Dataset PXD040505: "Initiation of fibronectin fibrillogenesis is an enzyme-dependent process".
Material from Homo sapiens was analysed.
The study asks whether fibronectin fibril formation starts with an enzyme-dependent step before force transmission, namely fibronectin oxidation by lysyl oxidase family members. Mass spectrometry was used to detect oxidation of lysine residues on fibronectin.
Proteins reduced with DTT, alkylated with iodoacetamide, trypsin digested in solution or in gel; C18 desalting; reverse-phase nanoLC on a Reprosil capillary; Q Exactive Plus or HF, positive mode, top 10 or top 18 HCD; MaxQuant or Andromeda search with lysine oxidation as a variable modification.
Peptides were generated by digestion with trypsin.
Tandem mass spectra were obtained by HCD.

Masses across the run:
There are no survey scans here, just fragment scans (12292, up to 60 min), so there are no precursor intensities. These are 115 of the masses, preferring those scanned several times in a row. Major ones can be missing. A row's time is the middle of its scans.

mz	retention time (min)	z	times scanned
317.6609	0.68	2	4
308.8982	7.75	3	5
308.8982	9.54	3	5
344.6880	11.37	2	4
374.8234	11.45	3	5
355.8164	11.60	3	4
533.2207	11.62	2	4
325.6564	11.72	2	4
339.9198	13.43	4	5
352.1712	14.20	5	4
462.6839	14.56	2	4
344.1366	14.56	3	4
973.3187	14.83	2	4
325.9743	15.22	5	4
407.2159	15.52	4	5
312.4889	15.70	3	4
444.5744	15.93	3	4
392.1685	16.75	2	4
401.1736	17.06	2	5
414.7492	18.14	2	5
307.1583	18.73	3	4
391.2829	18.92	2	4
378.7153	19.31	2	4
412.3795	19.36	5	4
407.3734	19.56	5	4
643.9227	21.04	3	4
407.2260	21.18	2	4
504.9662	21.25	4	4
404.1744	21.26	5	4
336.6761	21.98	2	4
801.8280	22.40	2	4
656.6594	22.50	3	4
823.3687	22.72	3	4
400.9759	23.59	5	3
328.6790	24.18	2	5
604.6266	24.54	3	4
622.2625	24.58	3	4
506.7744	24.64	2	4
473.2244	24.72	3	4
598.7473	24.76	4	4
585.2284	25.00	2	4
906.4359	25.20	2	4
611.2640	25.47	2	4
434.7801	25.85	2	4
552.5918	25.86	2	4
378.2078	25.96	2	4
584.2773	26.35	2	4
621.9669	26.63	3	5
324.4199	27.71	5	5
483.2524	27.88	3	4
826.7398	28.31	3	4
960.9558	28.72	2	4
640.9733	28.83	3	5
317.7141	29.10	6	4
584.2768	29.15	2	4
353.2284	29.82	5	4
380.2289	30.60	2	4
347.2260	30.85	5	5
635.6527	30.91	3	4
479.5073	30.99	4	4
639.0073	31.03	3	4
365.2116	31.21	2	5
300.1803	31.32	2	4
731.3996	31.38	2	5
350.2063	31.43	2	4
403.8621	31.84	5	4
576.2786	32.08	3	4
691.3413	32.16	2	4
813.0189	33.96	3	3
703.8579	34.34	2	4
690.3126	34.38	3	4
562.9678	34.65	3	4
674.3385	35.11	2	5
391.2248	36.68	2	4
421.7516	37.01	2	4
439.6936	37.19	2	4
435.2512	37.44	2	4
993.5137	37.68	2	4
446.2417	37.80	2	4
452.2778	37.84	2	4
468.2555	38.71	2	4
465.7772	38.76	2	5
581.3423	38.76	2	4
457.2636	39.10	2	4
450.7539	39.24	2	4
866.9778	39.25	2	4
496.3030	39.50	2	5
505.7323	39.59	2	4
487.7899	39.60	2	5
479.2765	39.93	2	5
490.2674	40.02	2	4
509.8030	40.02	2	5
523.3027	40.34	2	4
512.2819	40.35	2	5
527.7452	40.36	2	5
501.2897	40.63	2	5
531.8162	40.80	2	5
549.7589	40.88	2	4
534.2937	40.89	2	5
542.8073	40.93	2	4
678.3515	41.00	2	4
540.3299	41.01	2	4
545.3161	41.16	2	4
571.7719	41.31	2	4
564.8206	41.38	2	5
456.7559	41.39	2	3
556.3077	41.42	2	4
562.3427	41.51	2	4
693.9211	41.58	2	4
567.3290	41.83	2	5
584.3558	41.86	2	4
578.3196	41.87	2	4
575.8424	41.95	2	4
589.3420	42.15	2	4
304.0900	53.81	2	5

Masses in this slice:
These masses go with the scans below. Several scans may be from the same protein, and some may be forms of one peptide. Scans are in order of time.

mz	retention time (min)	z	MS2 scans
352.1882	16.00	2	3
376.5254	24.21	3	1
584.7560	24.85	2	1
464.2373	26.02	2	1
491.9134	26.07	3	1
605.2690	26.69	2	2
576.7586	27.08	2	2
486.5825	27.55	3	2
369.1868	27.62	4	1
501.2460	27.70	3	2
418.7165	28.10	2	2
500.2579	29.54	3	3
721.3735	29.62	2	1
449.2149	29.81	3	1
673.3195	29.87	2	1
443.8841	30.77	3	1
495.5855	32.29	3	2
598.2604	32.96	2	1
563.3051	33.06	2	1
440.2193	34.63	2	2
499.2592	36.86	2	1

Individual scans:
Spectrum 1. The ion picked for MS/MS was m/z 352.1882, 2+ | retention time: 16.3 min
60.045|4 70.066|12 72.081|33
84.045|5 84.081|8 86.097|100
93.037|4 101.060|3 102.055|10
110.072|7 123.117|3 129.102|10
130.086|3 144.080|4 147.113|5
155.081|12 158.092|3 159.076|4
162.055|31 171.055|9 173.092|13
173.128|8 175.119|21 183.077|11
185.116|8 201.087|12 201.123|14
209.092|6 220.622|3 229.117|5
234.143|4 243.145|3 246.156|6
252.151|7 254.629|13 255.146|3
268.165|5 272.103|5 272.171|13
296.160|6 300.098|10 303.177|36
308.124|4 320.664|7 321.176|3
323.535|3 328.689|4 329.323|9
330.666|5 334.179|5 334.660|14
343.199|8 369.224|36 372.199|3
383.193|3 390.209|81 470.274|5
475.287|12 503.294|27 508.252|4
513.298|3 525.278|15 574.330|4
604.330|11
Peptide: EALSGAR
Confidence: 0.99
Lower-ranked matches: none
From: Lysyl oxidase homolog 3 (LOXL3, P58215)
Ions assigned: 60.045 [imm S] | 84.045 [imm E-H2O] | 86.097 [imm L/I] | 102.055 [a(1)] | 158.092 [y(1)-NH3] | 173.092 [a(2)] | 173.128 [int LS-CO] | 175.119 [y(1)] | 183.077 [b(2)-H2O] | 201.087 [b(2)] | 201.123 [int LS] | 243.145 [y(5)-H2O²⁺] | 246.156 [y(2)] | 252.151 [y(5)²⁺] | 296.160 [b(3)-H2O] | 303.177 [y(3)] | 372.199 [y(4)-H2O] | 383.193 [b(4)-H2O] | 390.209 [y(4)] | 503.294 [y(5)] | 574.330 [y(6)]

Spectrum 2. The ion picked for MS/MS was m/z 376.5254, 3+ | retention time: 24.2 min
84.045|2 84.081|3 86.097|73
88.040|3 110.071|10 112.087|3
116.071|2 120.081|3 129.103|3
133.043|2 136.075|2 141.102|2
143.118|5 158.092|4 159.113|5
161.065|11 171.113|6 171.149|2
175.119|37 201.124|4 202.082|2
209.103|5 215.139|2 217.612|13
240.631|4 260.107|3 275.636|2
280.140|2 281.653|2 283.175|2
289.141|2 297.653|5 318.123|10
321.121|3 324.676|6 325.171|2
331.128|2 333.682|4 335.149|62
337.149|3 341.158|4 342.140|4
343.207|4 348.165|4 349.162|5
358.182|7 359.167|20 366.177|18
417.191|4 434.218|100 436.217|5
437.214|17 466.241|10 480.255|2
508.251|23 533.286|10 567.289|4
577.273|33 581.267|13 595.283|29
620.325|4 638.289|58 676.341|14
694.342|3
Peptide: DLHAASVVC(cam)R
Confidence: 0.99
Lower-ranked matches: none
From: Lysyl oxidase homolog 3 (LOXL3, P58215)
Ions assigned: 86.097 [imm L/I] | 88.040 [a(1)] | 110.071 [imm H] | 112.087 [imm R-NH3] | 133.043 [imm C(cam)] | 158.092 [y(1)-NH3] | 175.119 [y(1)] | 201.124 [a(2)] | 209.103 [int HA] | 217.612 [y(3)²⁺] | 260.107 [int VC(cam)] | 280.140 [int HAA] | 289.141 [b(6)-H2O²⁺] | 318.123 [y(2)-NH3] | 335.149 [y(2)] | 348.165 [b(3)-H2O] | 366.177 [b(3)] | 417.191 [y(3)-NH3] | 434.218 [y(3)] | 437.214 [b(4)] | 480.255 [a(5)] | 508.251 [b(5)] | 533.286 [y(4)] | 567.289 [a(6)] | 577.273 [b(6)-H2O] | 595.283 [b(6)] | 676.341 [b(7)-H2O]

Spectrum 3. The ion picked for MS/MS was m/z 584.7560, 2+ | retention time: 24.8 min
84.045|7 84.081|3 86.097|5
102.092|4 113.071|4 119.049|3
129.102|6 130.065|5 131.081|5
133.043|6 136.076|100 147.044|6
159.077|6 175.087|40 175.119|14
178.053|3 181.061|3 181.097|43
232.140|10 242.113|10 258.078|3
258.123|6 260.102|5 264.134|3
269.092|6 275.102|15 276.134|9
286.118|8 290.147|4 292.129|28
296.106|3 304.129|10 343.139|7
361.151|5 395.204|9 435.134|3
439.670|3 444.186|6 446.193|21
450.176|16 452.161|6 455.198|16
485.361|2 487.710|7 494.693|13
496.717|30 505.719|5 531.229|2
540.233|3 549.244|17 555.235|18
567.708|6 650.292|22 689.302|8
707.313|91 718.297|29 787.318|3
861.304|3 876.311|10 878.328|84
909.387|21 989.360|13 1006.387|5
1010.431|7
Peptide: ASTW(ox)GTVC(cam)DR
Confidence: 0.90
Lower-ranked matches: none
From: Lysyl oxidase homolog 3 (LOXL3, P58215)
Ions assigned: 131.081 [a(2)] | 133.043 [imm C(cam)] | 159.077 [b(2)] | 175.119 [y(1)] | 242.113 [b(3)-H2O] | 290.147 [y(2)] | 343.139 [int TW(ox)G-H2O] | 361.151 [int TW(ox)G] | 444.186 [b(4)-H2O] | 446.193 [y(7)-H2O²⁺] | 450.176 [y(3)] | 455.198 [y(7)²⁺] | 496.717 [y(8)-H2O²⁺] | 505.719 [y(8)²⁺] | 531.229 [y(4)-H2O] | 540.233 [y(9)-H2O²⁺] | 549.244 [y(4)] | 650.292 [y(5)] | 689.302 [y(6)-H2O] | 707.313 [y(6)] | 909.387 [y(7)] | 1010.431 [y(8)]

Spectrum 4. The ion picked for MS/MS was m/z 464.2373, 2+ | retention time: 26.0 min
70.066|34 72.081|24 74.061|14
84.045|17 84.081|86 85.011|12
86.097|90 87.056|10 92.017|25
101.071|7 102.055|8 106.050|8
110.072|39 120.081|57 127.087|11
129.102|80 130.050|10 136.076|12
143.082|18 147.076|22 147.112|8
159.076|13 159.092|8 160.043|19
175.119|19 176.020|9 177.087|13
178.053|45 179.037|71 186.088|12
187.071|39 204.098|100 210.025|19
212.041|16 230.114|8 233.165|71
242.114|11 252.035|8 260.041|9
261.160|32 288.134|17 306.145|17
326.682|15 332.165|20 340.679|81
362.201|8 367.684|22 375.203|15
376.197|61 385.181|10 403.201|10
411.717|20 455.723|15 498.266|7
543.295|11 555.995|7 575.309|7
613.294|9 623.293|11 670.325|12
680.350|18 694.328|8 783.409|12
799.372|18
Peptide: KWDLHAAS
Confidence: 0.99
Lower-ranked matches: none
From: Lysyl oxidase homolog 3 (LOXL3, P58215)
Ions assigned: 84.081 [imm K-NH3] | 86.097 [imm L/I] | 106.050 [y(1)] | 110.072 [imm H] | 159.076 [y(2)-H2O] | 159.092 [imm W] | 177.087 [y(2)] | 230.114 [y(3)-H2O] | 332.165 [b(5)-NH3²⁺] | 340.679 [b(5)²⁺] | 367.684 [b(6)-NH3²⁺] | 376.197 [b(6)²⁺] | 385.181 [y(4)] | 403.201 [b(7)-NH3²⁺] | 411.717 [b(7)²⁺] | 455.723 [precursor-NH3²⁺] | 498.266 [y(5)] | 543.295 [b(4)] | 613.294 [y(6)] | 680.350 [b(5)] | 799.372 [y(7)]

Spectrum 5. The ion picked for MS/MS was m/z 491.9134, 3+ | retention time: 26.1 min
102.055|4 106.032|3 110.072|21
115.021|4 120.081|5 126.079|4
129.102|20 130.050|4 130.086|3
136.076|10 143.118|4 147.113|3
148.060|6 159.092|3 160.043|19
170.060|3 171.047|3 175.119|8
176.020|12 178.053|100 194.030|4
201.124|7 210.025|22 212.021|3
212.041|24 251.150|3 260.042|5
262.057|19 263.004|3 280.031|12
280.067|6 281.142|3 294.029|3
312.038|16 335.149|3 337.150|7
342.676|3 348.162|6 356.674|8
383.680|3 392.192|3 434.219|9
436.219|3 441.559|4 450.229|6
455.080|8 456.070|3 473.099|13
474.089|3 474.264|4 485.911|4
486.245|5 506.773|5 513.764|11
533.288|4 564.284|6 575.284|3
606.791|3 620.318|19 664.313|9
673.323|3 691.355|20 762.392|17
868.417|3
Compared with scan 2, this peptide measures about 346.16 Da heavier. The peaks in common include that scan's y(1), y(2), y(3) and y(4).
Peptide: KW(diox)DLHAASVVC(cam)R
Confidence: 0.90
Lower-ranked matches: none
From: Lysyl oxidase homolog 3 (LOXL3, P58215)
Ions assigned: 110.072 [imm H] | 159.092 [imm W] | 175.119 [y(1)] | 335.149 [y(2)] | 348.162 [b(5)-NH3²⁺] | 356.674 [b(5)²⁺] | 383.680 [b(6)-NH3²⁺] | 392.192 [b(6)²⁺] | 434.219 [y(3)] | 450.229 [y(8)²⁺] | 485.911 [precursor-H2O³⁺] | 486.245 [precursor-H2O³⁺ iso1] | 506.773 [y(9)²⁺] | 533.288 [y(4)] | 564.284 [y(10)²⁺] | 575.284 [b(4)] | 620.318 [y(5)] | 664.313 [y(11)-H2O²⁺] | 673.323 [y(11)²⁺] | 691.355 [y(6)] | 762.392 [y(7)]

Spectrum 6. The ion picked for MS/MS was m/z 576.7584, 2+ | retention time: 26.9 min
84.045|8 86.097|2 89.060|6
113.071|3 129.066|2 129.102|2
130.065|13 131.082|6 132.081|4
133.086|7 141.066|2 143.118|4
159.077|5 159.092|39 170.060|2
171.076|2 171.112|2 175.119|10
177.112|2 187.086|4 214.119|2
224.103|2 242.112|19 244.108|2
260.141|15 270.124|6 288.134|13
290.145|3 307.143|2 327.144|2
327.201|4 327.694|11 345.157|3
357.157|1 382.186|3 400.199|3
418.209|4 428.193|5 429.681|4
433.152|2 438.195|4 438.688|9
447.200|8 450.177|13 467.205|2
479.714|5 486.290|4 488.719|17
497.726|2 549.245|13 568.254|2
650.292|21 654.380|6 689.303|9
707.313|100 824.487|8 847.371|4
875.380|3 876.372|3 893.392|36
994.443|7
Against scan 3, this peptide measures about 16.00 Da lighter. Shared peaks include scan 3's b(2), y(1), y(2), y(3), y(4), y(5) and y(6). Moved by the same mass, divided by the ion's charge: that scan's y(7) to 893.392, y(7)²⁺ to 447.200, y(8) to 994.443, y(8)²⁺ to 497.726.
Peptide: ASTWGTVC(cam)DR
Confidence: 0.99
Lower-ranked matches: none
From: Lysyl oxidase homolog 3 (LOXL3, P58215)
Ions assigned: 131.082 [a(2)] | 141.066 [b(2)-H2O] | 159.077 [b(2)] | 159.092 [imm W] | 175.119 [y(1)] | 242.112 [b(3)-H2O] | 244.108 [int WG] | 260.141 [int TW-CO] | 270.124 [int TW-H2O] | 288.134 [int TW] | 290.145 [y(2)] | 345.157 [y(6)-H2O²⁺] | 428.193 [b(4)-H2O] | 433.152 [y(3)-NH3] | 438.195 [y(7)-H2O²⁺] | 438.688 [y(7)-NH3²⁺] | 447.200 [y(7)²⁺] | 450.177 [y(3)] | 488.719 [y(8)-H2O²⁺] | 497.726 [y(8)²⁺] | 549.245 [y(4)] | 650.292 [y(5)] | 689.303 [y(6)-H2O] | 707.313 [y(6)] | 875.380 [y(7)-H2O] | 876.372 [y(7)-NH3] | 893.392 [y(7)] | 994.443 [y(8)]

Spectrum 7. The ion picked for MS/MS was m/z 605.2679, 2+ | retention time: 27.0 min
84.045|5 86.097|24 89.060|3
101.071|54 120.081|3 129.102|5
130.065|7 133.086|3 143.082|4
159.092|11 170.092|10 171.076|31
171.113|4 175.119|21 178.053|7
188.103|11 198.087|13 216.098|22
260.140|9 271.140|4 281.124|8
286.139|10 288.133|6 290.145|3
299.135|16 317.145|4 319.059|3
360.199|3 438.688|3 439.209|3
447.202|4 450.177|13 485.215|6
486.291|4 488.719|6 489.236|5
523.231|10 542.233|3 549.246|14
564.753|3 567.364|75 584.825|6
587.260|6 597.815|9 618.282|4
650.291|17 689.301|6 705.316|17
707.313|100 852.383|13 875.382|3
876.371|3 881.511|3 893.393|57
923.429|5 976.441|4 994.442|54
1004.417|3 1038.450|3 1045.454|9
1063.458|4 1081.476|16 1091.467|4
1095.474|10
Against scan 6, this peptide measures about 57.02 Da heavier. Recurring here: that scan's y(2), y(3), y(4), y(5), y(6), y(7), y(7)²⁺ and y(8). Shifted by that mass: that scan's b(2) to 216.098.
Peptide: (cam)-ASTWGTVC(cam)DR
Confidence: 0.85
Lower-ranked matches: none
From: Lysyl oxidase homolog 3 (LOXL3, P58215)
Ions assigned: 101.071 [a(1)] | 159.092 [imm W] | 175.119 [y(1)] | 188.103 [a(2)] | 198.087 [b(2)-H2O] | 216.098 [b(2)] | 260.140 [int TW-CO] | 288.133 [int TW] | 290.145 [y(2)] | 299.135 [b(3)-H2O] | 317.145 [b(3)] | 438.688 [y(7)-NH3²⁺] | 447.202 [y(7)²⁺] | 450.177 [y(3)] | 485.215 [b(4)-H2O] | 488.719 [y(8)-H2O²⁺] | 542.233 [b(5)-H2O] | 549.246 [y(4)] | 650.291 [y(5)] | 689.301 [y(6)-H2O] | 707.313 [y(6)] | 875.382 [y(7)-H2O] | 876.371 [y(7)-NH3] | 893.393 [y(7)] | 994.442 [y(8)] | 1063.458 [y(9)-H2O] | 1081.476 [y(9)]

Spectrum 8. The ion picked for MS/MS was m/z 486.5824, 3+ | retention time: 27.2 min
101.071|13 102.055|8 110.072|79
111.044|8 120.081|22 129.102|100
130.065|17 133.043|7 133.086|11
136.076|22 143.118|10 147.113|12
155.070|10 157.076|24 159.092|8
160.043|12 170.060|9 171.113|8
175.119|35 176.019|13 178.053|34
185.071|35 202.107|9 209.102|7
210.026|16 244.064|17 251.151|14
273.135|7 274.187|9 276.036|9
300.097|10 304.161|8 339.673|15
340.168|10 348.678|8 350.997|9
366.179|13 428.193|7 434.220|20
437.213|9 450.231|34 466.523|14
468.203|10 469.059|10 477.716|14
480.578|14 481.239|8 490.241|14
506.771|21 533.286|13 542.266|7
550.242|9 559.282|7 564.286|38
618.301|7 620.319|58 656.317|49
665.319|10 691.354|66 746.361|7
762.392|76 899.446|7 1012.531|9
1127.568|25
Compared with scan 5, the neutral mass is about 15.99 Da lighter. Shared peaks include scan 5's y(3), y(4), y(5), y(6), y(7), y(8)²⁺, y(9)²⁺ and y(10)²⁺. Moved by the same mass, divided by the ion's charge: that scan's b(4) to 559.282, b(5)²⁺ to 348.678, y(11)²⁺ to 665.319.
Peptide: KW(ox)DLHAASVVC(cam)R
Confidence: 0.90
Lower-ranked matches: none
From: Lysyl oxidase homolog 3 (LOXL3, P58215)
Ions assigned: 110.072 [imm H] | 133.043 [imm C(cam)] | 159.092 [imm W] | 175.119 [y(1)] | 209.102 [y(3)-NH3²⁺] | 251.151 [int LH] | 339.673 [b(5)-H2O²⁺] | 340.168 [b(5)-NH3²⁺] | 348.678 [b(5)²⁺] | 366.179 [int DLH] | 428.193 [b(3)-H2O] | 434.220 [y(3)] | 437.213 [int DLHA] | 450.231 [y(8)²⁺] | 480.578 [precursor-H2O³⁺] | 506.771 [y(9)²⁺] | 533.286 [y(4)] | 542.266 [b(4)-NH3] | 559.282 [b(4)] | 564.286 [y(10)²⁺] | 620.319 [y(5)] | 656.317 [y(11)-H2O²⁺] | 665.319 [y(11)²⁺] | 691.354 [y(6)] | 762.392 [y(7)] | 899.446 [y(8)] | 1012.531 [y(9)] | 1127.568 [y(10)]

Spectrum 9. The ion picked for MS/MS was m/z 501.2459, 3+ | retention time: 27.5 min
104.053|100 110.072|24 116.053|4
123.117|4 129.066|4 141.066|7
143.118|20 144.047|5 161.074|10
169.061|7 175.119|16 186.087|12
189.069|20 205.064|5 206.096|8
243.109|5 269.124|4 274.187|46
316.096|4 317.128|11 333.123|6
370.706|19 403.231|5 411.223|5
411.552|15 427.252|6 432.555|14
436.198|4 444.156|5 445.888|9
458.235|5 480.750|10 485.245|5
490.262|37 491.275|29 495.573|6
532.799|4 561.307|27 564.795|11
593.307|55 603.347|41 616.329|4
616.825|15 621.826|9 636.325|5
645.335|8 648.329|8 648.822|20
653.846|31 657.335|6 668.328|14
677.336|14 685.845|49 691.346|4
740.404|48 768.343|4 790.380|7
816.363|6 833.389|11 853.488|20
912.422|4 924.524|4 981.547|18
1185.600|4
Peptide: MGQGM(ox)GAIHLSEVR
Confidence: 0.99
Lower-ranked matches: none
From: Lysyl oxidase homolog 3 (LOXL3, P58215)
Ions assigned: 104.053 [imm M] | 110.072 [imm H] | 129.066 [int GA] | 161.074 [a(2)] | 175.119 [y(1)] | 186.087 [int GQ] | 189.069 [b(2)] | 205.064 [int GM(ox)] | 243.109 [int GQG] | 274.187 [y(2)] | 317.128 [b(3)] | 333.123 [int QGM(ox)] | 370.706 [y(6)²⁺] | 403.231 [y(3)] | 427.252 [y(7)²⁺] | 490.262 [y(4)] | 491.275 [y(9)²⁺] | 495.573 [precursor-NH3³⁺] | 532.799 [y(10)-CH4SO²⁺] | 561.307 [y(11)-CH4SO²⁺] | 564.795 [y(10)²⁺] | 593.307 [y(11)²⁺] | 603.347 [y(5)] | 648.329 [y(12)-H2O²⁺] | 648.822 [y(12)-NH3²⁺] | 653.846 [y(13)-CH4SO²⁺] | 657.335 [y(12)²⁺] | 677.336 [y(13)-NH3²⁺] | 685.845 [y(13)²⁺] | 740.404 [y(6)] | 853.488 [y(7)] | 924.524 [y(8)] | 981.547 [y(9)] | 1185.600 [y(11)]

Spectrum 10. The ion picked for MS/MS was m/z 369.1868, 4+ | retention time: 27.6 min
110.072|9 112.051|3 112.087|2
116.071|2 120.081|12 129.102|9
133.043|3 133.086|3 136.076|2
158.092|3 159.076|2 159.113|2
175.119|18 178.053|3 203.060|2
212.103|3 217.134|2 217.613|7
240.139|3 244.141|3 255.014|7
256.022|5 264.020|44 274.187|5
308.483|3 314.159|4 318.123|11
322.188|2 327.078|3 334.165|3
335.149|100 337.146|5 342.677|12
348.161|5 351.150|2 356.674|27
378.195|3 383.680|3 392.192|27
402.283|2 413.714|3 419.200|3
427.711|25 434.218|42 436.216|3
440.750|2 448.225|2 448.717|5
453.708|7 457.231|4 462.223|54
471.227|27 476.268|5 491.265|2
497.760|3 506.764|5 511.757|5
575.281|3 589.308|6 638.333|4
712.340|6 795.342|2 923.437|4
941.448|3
Same neutral mass as scan 5, at another charge, but 2 min later. Recurring here: that scan's b(4), b(5)²⁺, b(6)²⁺, y(1), y(2) and y(3).
Peptide: KW(diox)DLHAASVVC(cam)R
Confidence: 0.90
Lower-ranked matches: none
From: Lysyl oxidase homolog 3 (LOXL3, P58215)
Ions assigned: 110.072 [imm H] | 112.087 [imm R-NH3] | 133.043 [imm C(cam)] | 158.092 [y(1)-NH3] | 159.076 [int AS] | 175.119 [y(1)] | 217.613 [y(3)²⁺] | 318.123 [y(2)-NH3] | 322.188 [int LHA] | 335.149 [y(2)] | 348.161 [b(5)-NH3²⁺] | 356.674 [b(5)²⁺] | 383.680 [b(6)-NH3²⁺] | 392.192 [b(6)²⁺] | 419.200 [b(7)-NH3²⁺] | 427.711 [b(7)²⁺] | 434.218 [y(3)] | 462.223 [b(8)-H2O²⁺] | 471.227 [b(8)²⁺] | 511.757 [b(9)-H2O²⁺] | 575.281 [b(4)] | 712.340 [b(5)] | 923.437 [b(8)-H2O] | 941.448 [b(8)]

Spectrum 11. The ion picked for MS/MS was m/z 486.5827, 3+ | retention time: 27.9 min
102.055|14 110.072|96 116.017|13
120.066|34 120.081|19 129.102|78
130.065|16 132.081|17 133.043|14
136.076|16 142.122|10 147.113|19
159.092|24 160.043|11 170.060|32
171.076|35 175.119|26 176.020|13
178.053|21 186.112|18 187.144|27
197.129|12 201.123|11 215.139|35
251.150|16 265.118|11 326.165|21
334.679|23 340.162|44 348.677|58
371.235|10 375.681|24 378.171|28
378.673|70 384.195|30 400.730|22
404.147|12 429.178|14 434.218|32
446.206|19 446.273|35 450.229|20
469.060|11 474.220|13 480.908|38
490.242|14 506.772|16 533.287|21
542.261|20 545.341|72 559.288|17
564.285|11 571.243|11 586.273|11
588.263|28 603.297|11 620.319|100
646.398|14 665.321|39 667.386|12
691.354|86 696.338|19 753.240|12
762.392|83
Same precursor as scan 8. The peaks in common include that scan's y(4), y(5), y(6), y(7), y(8)²⁺, y(9)²⁺, y(10)²⁺ and y(11)²⁺.
Peptide: KW(ox)DLHAASVVC(cam)R
Confidence: 0.90
Lower-ranked matches: none
From: Lysyl oxidase homolog 3 (LOXL3, P58215)
Ions assigned: 110.072 [imm H] | 133.043 [imm C(cam)] | 159.092 [imm W] | 175.119 [y(1)] | 251.150 [int LH] | 340.162 [b(5)-NH3²⁺] | 348.677 [b(5)²⁺] | 375.681 [b(6)-NH3²⁺] | 384.195 [b(6)²⁺] | 429.178 [b(3)-NH3] | 434.218 [y(3)] | 446.206 [b(3)] | 450.229 [y(8)²⁺] | 480.908 [precursor-NH3³⁺] | 506.772 [y(9)²⁺] | 533.287 [y(4)] | 542.261 [b(4)-NH3] | 559.288 [b(4)] | 564.285 [y(10)²⁺] | 603.297 [y(5)-NH3] | 620.319 [y(5)] | 665.321 [y(11)²⁺] | 691.354 [y(6)] | 762.392 [y(7)]

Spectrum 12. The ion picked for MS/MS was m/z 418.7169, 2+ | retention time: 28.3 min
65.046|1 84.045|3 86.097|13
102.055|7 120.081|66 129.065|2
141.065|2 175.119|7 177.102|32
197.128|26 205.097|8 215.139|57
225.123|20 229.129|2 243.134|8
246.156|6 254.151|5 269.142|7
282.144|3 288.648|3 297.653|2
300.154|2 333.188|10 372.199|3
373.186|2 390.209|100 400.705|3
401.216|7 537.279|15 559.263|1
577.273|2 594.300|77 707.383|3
Peptide: ELGFGSAR
Confidence: 0.99
Lower-ranked matches: none
From: Lysyl oxidase homolog 3 (LOXL3, P58215)
Ions assigned: 84.045 [imm E-H2O] | 86.097 [imm L/I] | 102.055 [a(1)] | 120.081 [imm F] | 175.119 [y(1)] | 177.102 [int GF-CO] | 205.097 [int GF] | 215.139 [a(2)] | 225.123 [b(2)-H2O] | 229.129 [y(2)-NH3] | 243.134 [b(2)] | 246.156 [y(2)] | 269.142 [y(5)²⁺] | 282.144 [b(3)-H2O] | 288.648 [y(6)-H2O²⁺] | 297.653 [y(6)²⁺] | 300.154 [b(3)] | 333.188 [y(3)] | 372.199 [y(4)-H2O] | 373.186 [y(4)-NH3] | 390.209 [y(4)] | 537.279 [y(5)] | 577.273 [y(6)-NH3] | 594.300 [y(6)] | 707.383 [y(7)]

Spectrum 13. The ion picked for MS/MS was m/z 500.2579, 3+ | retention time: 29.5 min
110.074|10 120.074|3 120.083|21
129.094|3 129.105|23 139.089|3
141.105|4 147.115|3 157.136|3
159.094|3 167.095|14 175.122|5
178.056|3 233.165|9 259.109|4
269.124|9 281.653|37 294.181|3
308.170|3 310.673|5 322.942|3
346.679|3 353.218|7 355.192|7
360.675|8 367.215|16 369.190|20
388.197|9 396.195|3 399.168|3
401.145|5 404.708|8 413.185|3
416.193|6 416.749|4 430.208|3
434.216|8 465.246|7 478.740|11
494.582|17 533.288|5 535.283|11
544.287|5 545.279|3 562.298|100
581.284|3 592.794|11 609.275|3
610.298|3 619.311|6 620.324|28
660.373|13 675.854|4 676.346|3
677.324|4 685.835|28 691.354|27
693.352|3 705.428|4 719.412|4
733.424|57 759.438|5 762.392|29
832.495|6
Against scan 5, this peptide measures about 25.03 Da heavier. Shared peaks include that scan's y(1), y(3), y(4), y(5), y(6) and y(7). Moved by the same mass, divided by the ion's charge: that scan's b(5)²⁺ to 369.190, b(6)²⁺ to 404.708, y(11)²⁺ to 685.835.
Peptide: KWDLH(cam)AASVVC(cam)R
Confidence: 0.75
Lower-ranked matches: none
From: Lysyl oxidase homolog 3 (LOXL3, P58215), if the peptide is right
Ions assigned: 159.094 [imm W] | 175.122 [y(1)] | 360.675 [b(5)-NH3²⁺] | 369.190 [b(5)²⁺] | 396.195 [b(6)-NH3²⁺] | 404.708 [b(6)²⁺] | 413.185 [b(3)-NH3] | 430.208 [b(3)] | 434.216 [y(3)] | 478.740 [y(8)²⁺] | 494.582 [precursor-NH3³⁺] | 533.288 [y(4)] | 535.283 [y(9)²⁺] | 592.794 [y(10)²⁺] | 609.275 [int WDLH(cam)] | 620.324 [y(5)] | 677.324 [y(11)-NH3²⁺] | 685.835 [y(11)²⁺] | 691.354 [y(6)] | 762.392 [y(7)]

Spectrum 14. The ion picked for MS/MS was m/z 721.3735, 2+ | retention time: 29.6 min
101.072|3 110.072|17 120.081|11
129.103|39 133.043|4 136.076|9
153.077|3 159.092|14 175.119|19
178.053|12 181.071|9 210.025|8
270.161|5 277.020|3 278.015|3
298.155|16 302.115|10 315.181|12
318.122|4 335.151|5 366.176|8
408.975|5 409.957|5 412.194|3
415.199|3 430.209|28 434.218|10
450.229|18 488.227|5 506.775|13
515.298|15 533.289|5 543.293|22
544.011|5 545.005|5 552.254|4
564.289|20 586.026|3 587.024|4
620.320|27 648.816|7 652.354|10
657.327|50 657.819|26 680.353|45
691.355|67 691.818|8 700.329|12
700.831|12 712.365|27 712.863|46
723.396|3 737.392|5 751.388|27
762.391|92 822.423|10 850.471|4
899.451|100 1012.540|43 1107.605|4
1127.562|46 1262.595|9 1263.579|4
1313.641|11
Compared with scan 8, the neutral mass is about 15.99 Da lighter. Recurring here: scan 8's y(6), y(7), y(8), y(8)²⁺, y(9), y(9)²⁺, y(10) and y(10)²⁺. Moved by the same mass, divided by the ion's charge: scan 8's b(4) to 543.293, y(11)²⁺ to 657.327.
Peptide: KWDLHAASVVC(cam)R
Confidence: 0.99
Lower-ranked matches: none
From: Lysyl oxidase homolog 3 (LOXL3, P58215)
Ions assigned: 110.072 [imm H] | 133.043 [imm C(cam)] | 159.092 [imm W] | 175.119 [y(1)] | 298.155 [b(2)-NH3] | 302.115 [int WD] | 315.181 [b(2)] | 318.122 [y(2)-NH3] | 335.151 [y(2)] | 366.176 [int DLH] | 412.194 [b(3)-H2O] | 415.199 [int WDL] | 430.209 [b(3)] | 434.218 [y(3)] | 450.229 [y(8)²⁺] | 506.775 [y(9)²⁺] | 515.298 [a(4)] | 533.289 [y(4)] | 543.293 [b(4)] | 552.254 [int WDLH] | 564.289 [y(10)²⁺] | 620.320 [y(5)] | 648.816 [y(11)-NH3²⁺] | 652.354 [a(5)] | 657.327 [y(11)²⁺] | 680.353 [b(5)] | 691.355 [y(6)] | 712.365 [precursor-H2O²⁺] | 712.863 [precursor-NH3²⁺] | 723.396 [a(6)] | 751.388 [b(6)] | 762.391 [y(7)] | 822.423 [b(7)] | 899.451 [y(8)] | 1012.540 [y(9)] | 1107.605 [b(10)] | 1127.562 [y(10)] | 1313.641 [y(11)]

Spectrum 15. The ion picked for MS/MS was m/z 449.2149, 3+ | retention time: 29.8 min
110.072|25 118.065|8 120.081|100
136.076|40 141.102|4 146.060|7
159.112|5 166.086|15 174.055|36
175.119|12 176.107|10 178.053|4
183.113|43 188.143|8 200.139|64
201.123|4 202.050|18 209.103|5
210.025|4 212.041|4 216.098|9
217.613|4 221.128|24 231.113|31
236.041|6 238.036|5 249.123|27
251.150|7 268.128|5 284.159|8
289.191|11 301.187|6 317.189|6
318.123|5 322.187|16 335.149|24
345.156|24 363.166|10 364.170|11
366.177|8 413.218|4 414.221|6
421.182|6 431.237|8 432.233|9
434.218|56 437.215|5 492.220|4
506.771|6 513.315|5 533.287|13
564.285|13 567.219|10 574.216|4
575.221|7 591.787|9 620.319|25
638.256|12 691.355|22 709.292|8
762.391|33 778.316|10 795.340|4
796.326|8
Against scan 10, the neutral mass is about 128.10 Da lighter. Shared peaks include scan 10's y(1), y(2), y(3) and y(3)²⁺.
Peptide: W(diox)DLHAASVVC(cam)R
Confidence: 0.90
Lower-ranked matches: none
From: Lysyl oxidase homolog 3 (LOXL3, P58215)
Ions assigned: 110.072 [imm H] | 175.119 [y(1)] | 217.613 [y(3)²⁺] | 318.123 [y(2)-NH3] | 322.187 [int LHA] | 335.149 [y(2)] | 366.177 [int DLH] | 434.218 [y(3)] | 437.215 [int DLHA] | 506.771 [y(9)²⁺] | 533.287 [y(4)] | 564.285 [y(10)²⁺] | 620.319 [y(5)] | 691.355 [y(6)] | 762.391 [y(7)] | 795.340 [b(7)-H2O]

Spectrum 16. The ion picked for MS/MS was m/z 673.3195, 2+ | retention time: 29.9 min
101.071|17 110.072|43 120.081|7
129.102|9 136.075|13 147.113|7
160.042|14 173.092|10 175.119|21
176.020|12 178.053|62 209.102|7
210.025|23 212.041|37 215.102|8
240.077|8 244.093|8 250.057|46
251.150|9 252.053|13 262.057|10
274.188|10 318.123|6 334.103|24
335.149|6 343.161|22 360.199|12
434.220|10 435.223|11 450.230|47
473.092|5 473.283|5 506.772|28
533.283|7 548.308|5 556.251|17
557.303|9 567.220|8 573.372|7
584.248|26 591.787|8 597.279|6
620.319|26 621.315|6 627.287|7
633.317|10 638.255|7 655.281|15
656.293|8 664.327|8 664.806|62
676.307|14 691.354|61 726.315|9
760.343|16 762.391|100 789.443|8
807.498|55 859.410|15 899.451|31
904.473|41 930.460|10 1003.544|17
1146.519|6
Same neutral mass as scan 15, in a different charge state and at about the same time. Shared peaks include that scan's y(1), y(2), y(3), y(4), y(5), y(6), y(7) and y(9)²⁺.
Peptide: W(diox)DLHAASVVC(cam)R
Confidence: 0.90
Lower-ranked matches: none
From: Lysyl oxidase homolog 3 (LOXL3, P58215)
Ions assigned: 110.072 [imm H] | 175.119 [y(1)] | 209.102 [int HA] | 251.150 [int LH] | 318.123 [y(2)-NH3] | 334.103 [b(2)] | 335.149 [y(2)] | 434.220 [y(3)] | 450.230 [y(8)²⁺] | 506.772 [y(9)²⁺] | 533.283 [y(4)] | 556.251 [a(4)] | 584.248 [b(4)] | 620.319 [y(5)] | 627.287 [a(5)] | 655.281 [b(5)] | 664.806 [precursor-NH3²⁺] | 691.354 [y(6)] | 726.315 [b(6)] | 762.391 [y(7)] | 899.451 [y(8)]

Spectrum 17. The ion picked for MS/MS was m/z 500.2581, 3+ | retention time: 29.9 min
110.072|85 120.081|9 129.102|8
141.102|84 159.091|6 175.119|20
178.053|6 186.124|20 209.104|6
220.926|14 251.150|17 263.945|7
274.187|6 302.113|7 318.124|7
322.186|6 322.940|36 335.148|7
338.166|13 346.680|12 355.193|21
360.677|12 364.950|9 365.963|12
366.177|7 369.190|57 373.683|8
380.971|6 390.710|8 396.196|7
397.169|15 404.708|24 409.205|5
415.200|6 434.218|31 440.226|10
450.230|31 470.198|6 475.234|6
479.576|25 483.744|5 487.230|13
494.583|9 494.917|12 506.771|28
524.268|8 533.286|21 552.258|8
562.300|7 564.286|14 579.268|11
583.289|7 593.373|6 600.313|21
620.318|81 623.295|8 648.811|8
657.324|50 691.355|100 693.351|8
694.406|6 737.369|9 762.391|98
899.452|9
Compared with scan 14, this peptide measures about 57.02 Da heavier. The peaks in common include scan 14's y(5), y(6), y(7), y(8), y(8)²⁺, y(9)²⁺, y(10)²⁺ and y(11)²⁺. Shifted by that mass: that scan's b(3) to 487.230, b(4) to 600.313, b(5) to 737.369.
Peptide: (cam)-KWDLHAASVVC(cam)R
Confidence: 0.75
Lower-ranked matches: K(cam)WDLHAASVVC(cam)R (0.15)
From: Lysyl oxidase homolog 3 (LOXL3, P58215)
Ions assigned, assuming the first: 110.072 [imm H] | 159.091 [imm W] | 175.119 [y(1)] | 186.124 [b(1)] | 209.104 [int HA] | 251.150 [int LH] | 302.113 [int WD] | 318.124 [y(2)-NH3] | 322.186 [int LHA] | 335.148 [y(2)] | 360.677 [b(5)-NH3²⁺] | 366.177 [int DLH] | 369.190 [b(5)²⁺] | 396.196 [b(6)-NH3²⁺] | 404.708 [b(6)²⁺] | 415.200 [int WDL] | 434.218 [y(3)] | 440.226 [b(7)²⁺] | 450.230 [y(8)²⁺] | 470.198 [b(3)-NH3] | 475.234 [b(8)-NH3²⁺] | 483.744 [b(8)²⁺] | 487.230 [b(3)] | 494.583 [precursor-NH3³⁺] | 494.917 [precursor-NH3³⁺ iso1] | 506.771 [y(9)²⁺] | 524.268 [b(9)-H2O²⁺] | 533.286 [y(4)] | 552.258 [int WDLH] | 564.286 [y(10)²⁺] | 583.289 [b(4)-NH3] | 600.313 [b(4)] | 620.318 [y(5)] | 648.811 [y(11)-NH3²⁺] | 657.324 [y(11)²⁺] | 691.355 [y(6)] | 737.369 [b(5)] | 762.391 [y(7)] | 899.452 [y(8)]

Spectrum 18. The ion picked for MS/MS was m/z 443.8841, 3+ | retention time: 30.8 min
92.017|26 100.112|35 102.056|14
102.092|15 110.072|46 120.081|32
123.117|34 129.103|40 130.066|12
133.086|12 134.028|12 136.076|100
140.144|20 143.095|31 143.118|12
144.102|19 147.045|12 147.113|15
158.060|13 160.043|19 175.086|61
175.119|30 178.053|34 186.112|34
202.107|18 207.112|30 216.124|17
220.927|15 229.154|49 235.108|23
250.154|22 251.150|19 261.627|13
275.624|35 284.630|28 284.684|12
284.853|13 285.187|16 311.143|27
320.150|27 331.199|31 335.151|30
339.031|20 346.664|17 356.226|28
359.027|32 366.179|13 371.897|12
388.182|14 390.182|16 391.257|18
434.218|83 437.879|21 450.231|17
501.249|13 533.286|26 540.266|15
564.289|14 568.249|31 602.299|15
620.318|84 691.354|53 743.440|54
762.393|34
Relative to scan 8, this peptide measures about 128.09 Da lighter. The peaks in common include that scan's y(1), y(3), y(4), y(5), y(6), y(7), y(8)²⁺ and y(10)²⁺. Shifted by that mass, divided by the ion's charge: scan 8's b(5)²⁺ to 284.630 (b(4)²⁺ here).
Peptide: W(ox)DLHAASVVC(cam)R
Confidence: 0.90
Lower-ranked matches: none
From: Lysyl oxidase homolog 3 (LOXL3, P58215)
Ions assigned: 110.072 [imm H] | 175.086 [a(1)] | 175.119 [y(1)] | 251.150 [int LH] | 275.624 [b(4)-H2O²⁺] | 284.630 [b(4)²⁺] | 311.143 [b(5)-H2O²⁺] | 320.150 [b(5)²⁺] | 335.151 [y(2)] | 346.664 [b(6)-H2O²⁺] | 366.179 [int DLH] | 390.182 [b(7)-H2O²⁺] | 434.218 [y(3)] | 437.879 [precursor-H2O³⁺] | 450.231 [y(8)²⁺] | 533.286 [y(4)] | 564.289 [y(10)²⁺] | 568.249 [b(4)] | 620.318 [y(5)] | 691.354 [y(6)] | 762.393 [y(7)]

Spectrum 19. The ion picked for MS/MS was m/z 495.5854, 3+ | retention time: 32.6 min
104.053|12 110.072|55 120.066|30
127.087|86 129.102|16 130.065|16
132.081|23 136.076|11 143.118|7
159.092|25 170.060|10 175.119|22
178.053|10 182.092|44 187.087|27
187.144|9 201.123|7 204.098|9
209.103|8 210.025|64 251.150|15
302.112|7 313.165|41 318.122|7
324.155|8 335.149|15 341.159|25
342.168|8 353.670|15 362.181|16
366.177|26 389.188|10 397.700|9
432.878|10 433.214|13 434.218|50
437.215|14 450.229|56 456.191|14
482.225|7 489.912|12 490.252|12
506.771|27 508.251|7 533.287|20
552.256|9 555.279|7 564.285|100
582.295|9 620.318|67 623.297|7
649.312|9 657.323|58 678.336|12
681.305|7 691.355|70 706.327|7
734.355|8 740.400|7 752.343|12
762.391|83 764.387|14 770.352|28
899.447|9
Against scan 14, this peptide measures about 43.00 Da heavier. The peaks in common include that scan's y(5), y(6), y(7), y(8), y(8)²⁺, y(9)²⁺, y(10)²⁺ and y(11)²⁺.
Peptide: (carb)-KWDLHAASVVC(cam)R
Confidence: 0.55
Lower-ranked matches: K(carb)WDLHAASVVC(cam)R (0.30)
From: Lysyl oxidase homolog 3 (LOXL3, P58215)
Ions assigned, assuming the first: 110.072 [imm H] | 159.092 [imm W] | 175.119 [y(1)] | 209.103 [int HA] | 251.150 [int LH] | 302.112 [int WD] | 318.122 [y(2)-NH3] | 335.149 [y(2)] | 341.159 [b(2)-NH3] | 353.670 [b(5)-NH3²⁺] | 362.181 [b(5)²⁺] | 366.177 [int DLH] | 389.188 [b(6)-NH3²⁺] | 397.700 [b(6)²⁺] | 433.214 [b(7)²⁺] | 434.218 [y(3)] | 437.215 [int DLHA] | 450.229 [y(8)²⁺] | 456.191 [b(3)-NH3] | 489.912 [precursor-NH3³⁺] | 506.771 [y(9)²⁺] | 533.287 [y(4)] | 552.256 [int WDLH] | 555.279 [y(10)-H2O²⁺] | 564.285 [y(10)²⁺] | 620.318 [y(5)] | 657.323 [y(11)²⁺] | 691.355 [y(6)] | 706.327 [b(5)-NH3] | 762.391 [y(7)] | 899.447 [y(8)]

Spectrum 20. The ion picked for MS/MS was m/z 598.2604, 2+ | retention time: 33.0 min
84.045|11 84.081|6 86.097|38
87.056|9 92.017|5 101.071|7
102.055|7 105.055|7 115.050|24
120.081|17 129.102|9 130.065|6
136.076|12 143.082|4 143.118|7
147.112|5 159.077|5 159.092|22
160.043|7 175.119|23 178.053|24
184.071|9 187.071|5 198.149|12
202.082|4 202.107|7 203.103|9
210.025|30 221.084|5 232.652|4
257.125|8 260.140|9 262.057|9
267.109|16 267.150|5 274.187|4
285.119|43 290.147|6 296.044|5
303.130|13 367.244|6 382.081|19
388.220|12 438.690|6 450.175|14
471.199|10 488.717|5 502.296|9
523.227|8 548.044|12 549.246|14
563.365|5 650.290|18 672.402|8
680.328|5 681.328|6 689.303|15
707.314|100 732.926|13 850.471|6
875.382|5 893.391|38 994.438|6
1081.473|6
Relative to scan 7, this peptide measures about 14.02 Da lighter. Shared peaks include scan 7's y(2), y(3), y(4), y(5), y(6), y(7), y(8) and y(9). Moved by the same mass: that scan's b(2) to 202.082, b(3) to 303.130.
Peptide: (carb)-ASTWGTVC(cam)DR
Confidence: 0.90
Lower-ranked matches: none
From: Lysyl oxidase homolog 3 (LOXL3, P58215)
Ions assigned: 87.056 [a(1)] | 115.050 [b(1)] | 159.077 [int GT] | 159.092 [imm W] | 175.119 [y(1)] | 184.071 [b(2)-H2O] | 202.082 [b(2)] | 285.119 [b(3)-H2O] | 290.147 [y(2)] | 303.130 [b(3)] | 438.690 [y(7)-NH3²⁺] | 450.175 [y(3)] | 471.199 [b(4)-H2O] | 488.717 [y(8)-H2O²⁺] | 549.246 [y(4)] | 650.290 [y(5)] | 689.303 [y(6)-H2O] | 707.314 [y(6)] | 875.382 [y(7)-H2O] | 893.391 [y(7)] | 994.438 [y(8)] | 1081.473 [y(9)]

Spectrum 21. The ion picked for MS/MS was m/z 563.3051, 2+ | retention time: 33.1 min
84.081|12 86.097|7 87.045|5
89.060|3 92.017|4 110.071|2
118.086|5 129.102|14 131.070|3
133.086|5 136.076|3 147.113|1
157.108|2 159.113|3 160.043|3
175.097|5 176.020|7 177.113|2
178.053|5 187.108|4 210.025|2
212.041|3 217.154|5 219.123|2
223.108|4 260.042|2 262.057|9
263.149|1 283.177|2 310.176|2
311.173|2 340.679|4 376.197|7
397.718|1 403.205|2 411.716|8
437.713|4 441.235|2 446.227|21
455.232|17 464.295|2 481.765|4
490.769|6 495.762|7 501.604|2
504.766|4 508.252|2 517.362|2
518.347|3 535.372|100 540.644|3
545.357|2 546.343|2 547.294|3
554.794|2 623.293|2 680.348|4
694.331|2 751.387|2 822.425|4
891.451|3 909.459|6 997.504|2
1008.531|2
Compared with scan 4, this peptide measures about 198.14 Da heavier. Shared peaks include scan 4's b(5), b(5)²⁺, b(6)²⁺ and b(7)²⁺. Shifted by that mass: scan 4's y(7) to 997.504 (y(9) here).
Peptide: KWDLHAASVV
Confidence: 0.99
Lower-ranked matches: none
From: Lysyl oxidase homolog 3 (LOXL3, P58215)
Ions assigned: 84.081 [imm K-NH3] | 86.097 [imm L/I] | 110.071 [imm H] | 118.086 [y(1)] | 217.154 [y(2)] | 340.679 [b(5)²⁺] | 376.197 [b(6)²⁺] | 403.205 [b(7)-NH3²⁺] | 411.716 [b(7)²⁺] | 446.227 [b(8)-H2O²⁺] | 455.232 [b(8)²⁺] | 495.762 [b(9)-H2O²⁺] | 504.766 [b(9)²⁺] | 554.794 [precursor-NH3²⁺] | 680.348 [b(5)] | 751.387 [b(6)] | 822.425 [b(7)] | 891.451 [b(8)-H2O] | 909.459 [b(8)] | 997.504 [y(9)] | 1008.531 [b(9)]

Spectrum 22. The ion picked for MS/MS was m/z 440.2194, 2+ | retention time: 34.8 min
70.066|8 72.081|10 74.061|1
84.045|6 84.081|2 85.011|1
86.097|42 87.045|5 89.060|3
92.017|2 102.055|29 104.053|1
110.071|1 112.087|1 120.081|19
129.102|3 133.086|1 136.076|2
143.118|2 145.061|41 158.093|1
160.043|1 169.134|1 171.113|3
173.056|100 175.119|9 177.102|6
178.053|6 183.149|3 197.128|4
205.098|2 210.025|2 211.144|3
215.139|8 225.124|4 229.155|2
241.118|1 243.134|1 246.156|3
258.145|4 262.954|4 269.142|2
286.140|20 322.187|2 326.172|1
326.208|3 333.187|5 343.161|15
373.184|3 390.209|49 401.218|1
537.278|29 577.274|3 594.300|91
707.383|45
Compared with scan 12, this peptide measures about 43.00 Da heavier. Recurring here: that scan's y(1), y(2), y(3), y(4), y(5), y(5)²⁺, y(6) and y(7). Moved by the same mass: scan 12's b(2) to 286.140, b(3) to 343.161.
Peptide: (carb)-ELGFGSAR
Confidence: 0.90
Lower-ranked matches: none
From: Lysyl oxidase homolog 3 (LOXL3, P58215)
Ions assigned: 84.045 [imm E-H2O] | 86.097 [imm L/I] | 102.055 [imm E] | 112.087 [imm R-NH3] | 120.081 [imm F] | 143.118 [int LG-CO] | 145.061 [a(1)] | 158.093 [y(1)-NH3] | 171.113 [int LG] | 173.056 [b(1)] | 175.119 [y(1)] | 177.102 [int GF-CO] | 205.098 [int GF] | 246.156 [y(2)] | 258.145 [a(2)] | 269.142 [y(5)²⁺] | 286.140 [b(2)] | 333.187 [y(3)] | 343.161 [b(3)] | 373.184 [y(4)-NH3] | 390.209 [y(4)] | 537.278 [y(5)] | 577.274 [y(6)-NH3] | 594.300 [y(6)] | 707.383 [y(7)]

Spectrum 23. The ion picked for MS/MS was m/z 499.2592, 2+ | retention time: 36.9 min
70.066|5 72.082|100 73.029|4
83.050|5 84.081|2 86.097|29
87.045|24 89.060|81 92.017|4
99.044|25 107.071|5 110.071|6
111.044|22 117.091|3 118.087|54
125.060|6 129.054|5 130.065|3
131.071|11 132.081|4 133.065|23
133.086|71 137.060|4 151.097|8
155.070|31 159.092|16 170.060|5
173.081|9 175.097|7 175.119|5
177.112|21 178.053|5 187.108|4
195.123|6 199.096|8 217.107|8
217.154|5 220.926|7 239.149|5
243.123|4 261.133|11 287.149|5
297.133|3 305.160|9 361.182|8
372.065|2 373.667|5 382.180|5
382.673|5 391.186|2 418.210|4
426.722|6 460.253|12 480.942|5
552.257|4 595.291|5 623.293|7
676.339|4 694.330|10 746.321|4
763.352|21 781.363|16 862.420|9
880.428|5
Compared with scan 21, the neutral mass is about 128.09 Da lighter. Shared peaks include that scan's y(1) and y(2). Shifted by that mass, divided by the ion's charge: that scan's b(5) to 552.257 (b(4) here), b(6) to 623.293 (b(5) here), b(7) to 694.330 (b(6) here), b(8) to 781.363 (b(7) here), b(8)²⁺ to 391.186 (b(7)²⁺ here).
Peptide: WDLHAASVV
Confidence: 0.98
Lower-ranked matches: none
From: Lysyl oxidase homolog 3 (LOXL3, P58215)
Ions assigned: 72.082 [imm V] | 86.097 [imm L/I] | 110.071 [imm H] | 118.087 [y(1)] | 159.092 [imm W] | 217.154 [y(2)] | 382.180 [b(7)-H2O²⁺] | 391.186 [b(7)²⁺] | 552.257 [b(4)] | 623.293 [b(5)] | 694.330 [b(6)] | 763.352 [b(7)-H2O] | 781.363 [b(7)] | 862.420 [b(8)-H2O] | 880.428 [b(8)]

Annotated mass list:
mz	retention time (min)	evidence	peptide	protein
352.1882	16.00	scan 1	EALSGAR	LOXL3
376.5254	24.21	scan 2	DLHAASVVC(cam)R	LOXL3
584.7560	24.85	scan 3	ASTW(ox)GTVC(cam)DR	LOXL3
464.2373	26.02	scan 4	KWDLHAAS	LOXL3
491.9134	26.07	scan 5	KW(diox)DLHAASVVC(cam)R	LOXL3
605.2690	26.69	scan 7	(cam)-ASTWGTVC(cam)DR	LOXL3
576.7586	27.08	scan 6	ASTWGTVC(cam)DR	LOXL3
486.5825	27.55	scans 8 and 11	KW(ox)DLHAASVVC(cam)R	LOXL3
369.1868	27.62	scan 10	KW(diox)DLHAASVVC(cam)R	LOXL3
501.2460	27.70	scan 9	MGQGM(ox)GAIHLSEVR	LOXL3
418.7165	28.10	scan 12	ELGFGSAR	LOXL3
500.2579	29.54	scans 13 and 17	KWDLH(cam)AASVVC(cam)R (uncertain)	LOXL3, if the peptide is right
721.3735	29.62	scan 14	KWDLHAASVVC(cam)R	LOXL3
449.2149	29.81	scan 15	W(diox)DLHAASVVC(cam)R	LOXL3
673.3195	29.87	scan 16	W(diox)DLHAASVVC(cam)R	LOXL3
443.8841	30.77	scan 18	W(ox)DLHAASVVC(cam)R	LOXL3
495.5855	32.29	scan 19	(carb)-KWDLHAASVVC(cam)R (site uncertain)	LOXL3
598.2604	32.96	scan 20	(carb)-ASTWGTVC(cam)DR	LOXL3
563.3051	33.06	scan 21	KWDLHAASVV	LOXL3
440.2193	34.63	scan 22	(carb)-ELGFGSAR	LOXL3
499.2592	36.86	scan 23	WDLHAASVV	LOXL3

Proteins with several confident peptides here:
- Scans 1, 2, 3, 4, 5, 6, 7, 8, 9, 10, 11, 12, 14, 15, 16, 17, 18, 19, 20, 21, 22 and 23: 10 peptides of Lysyl oxidase homolog 3 (LOXL3, P58215). These scans cover residues 325-375 of its 753 residues. Scan 13 may belong here too.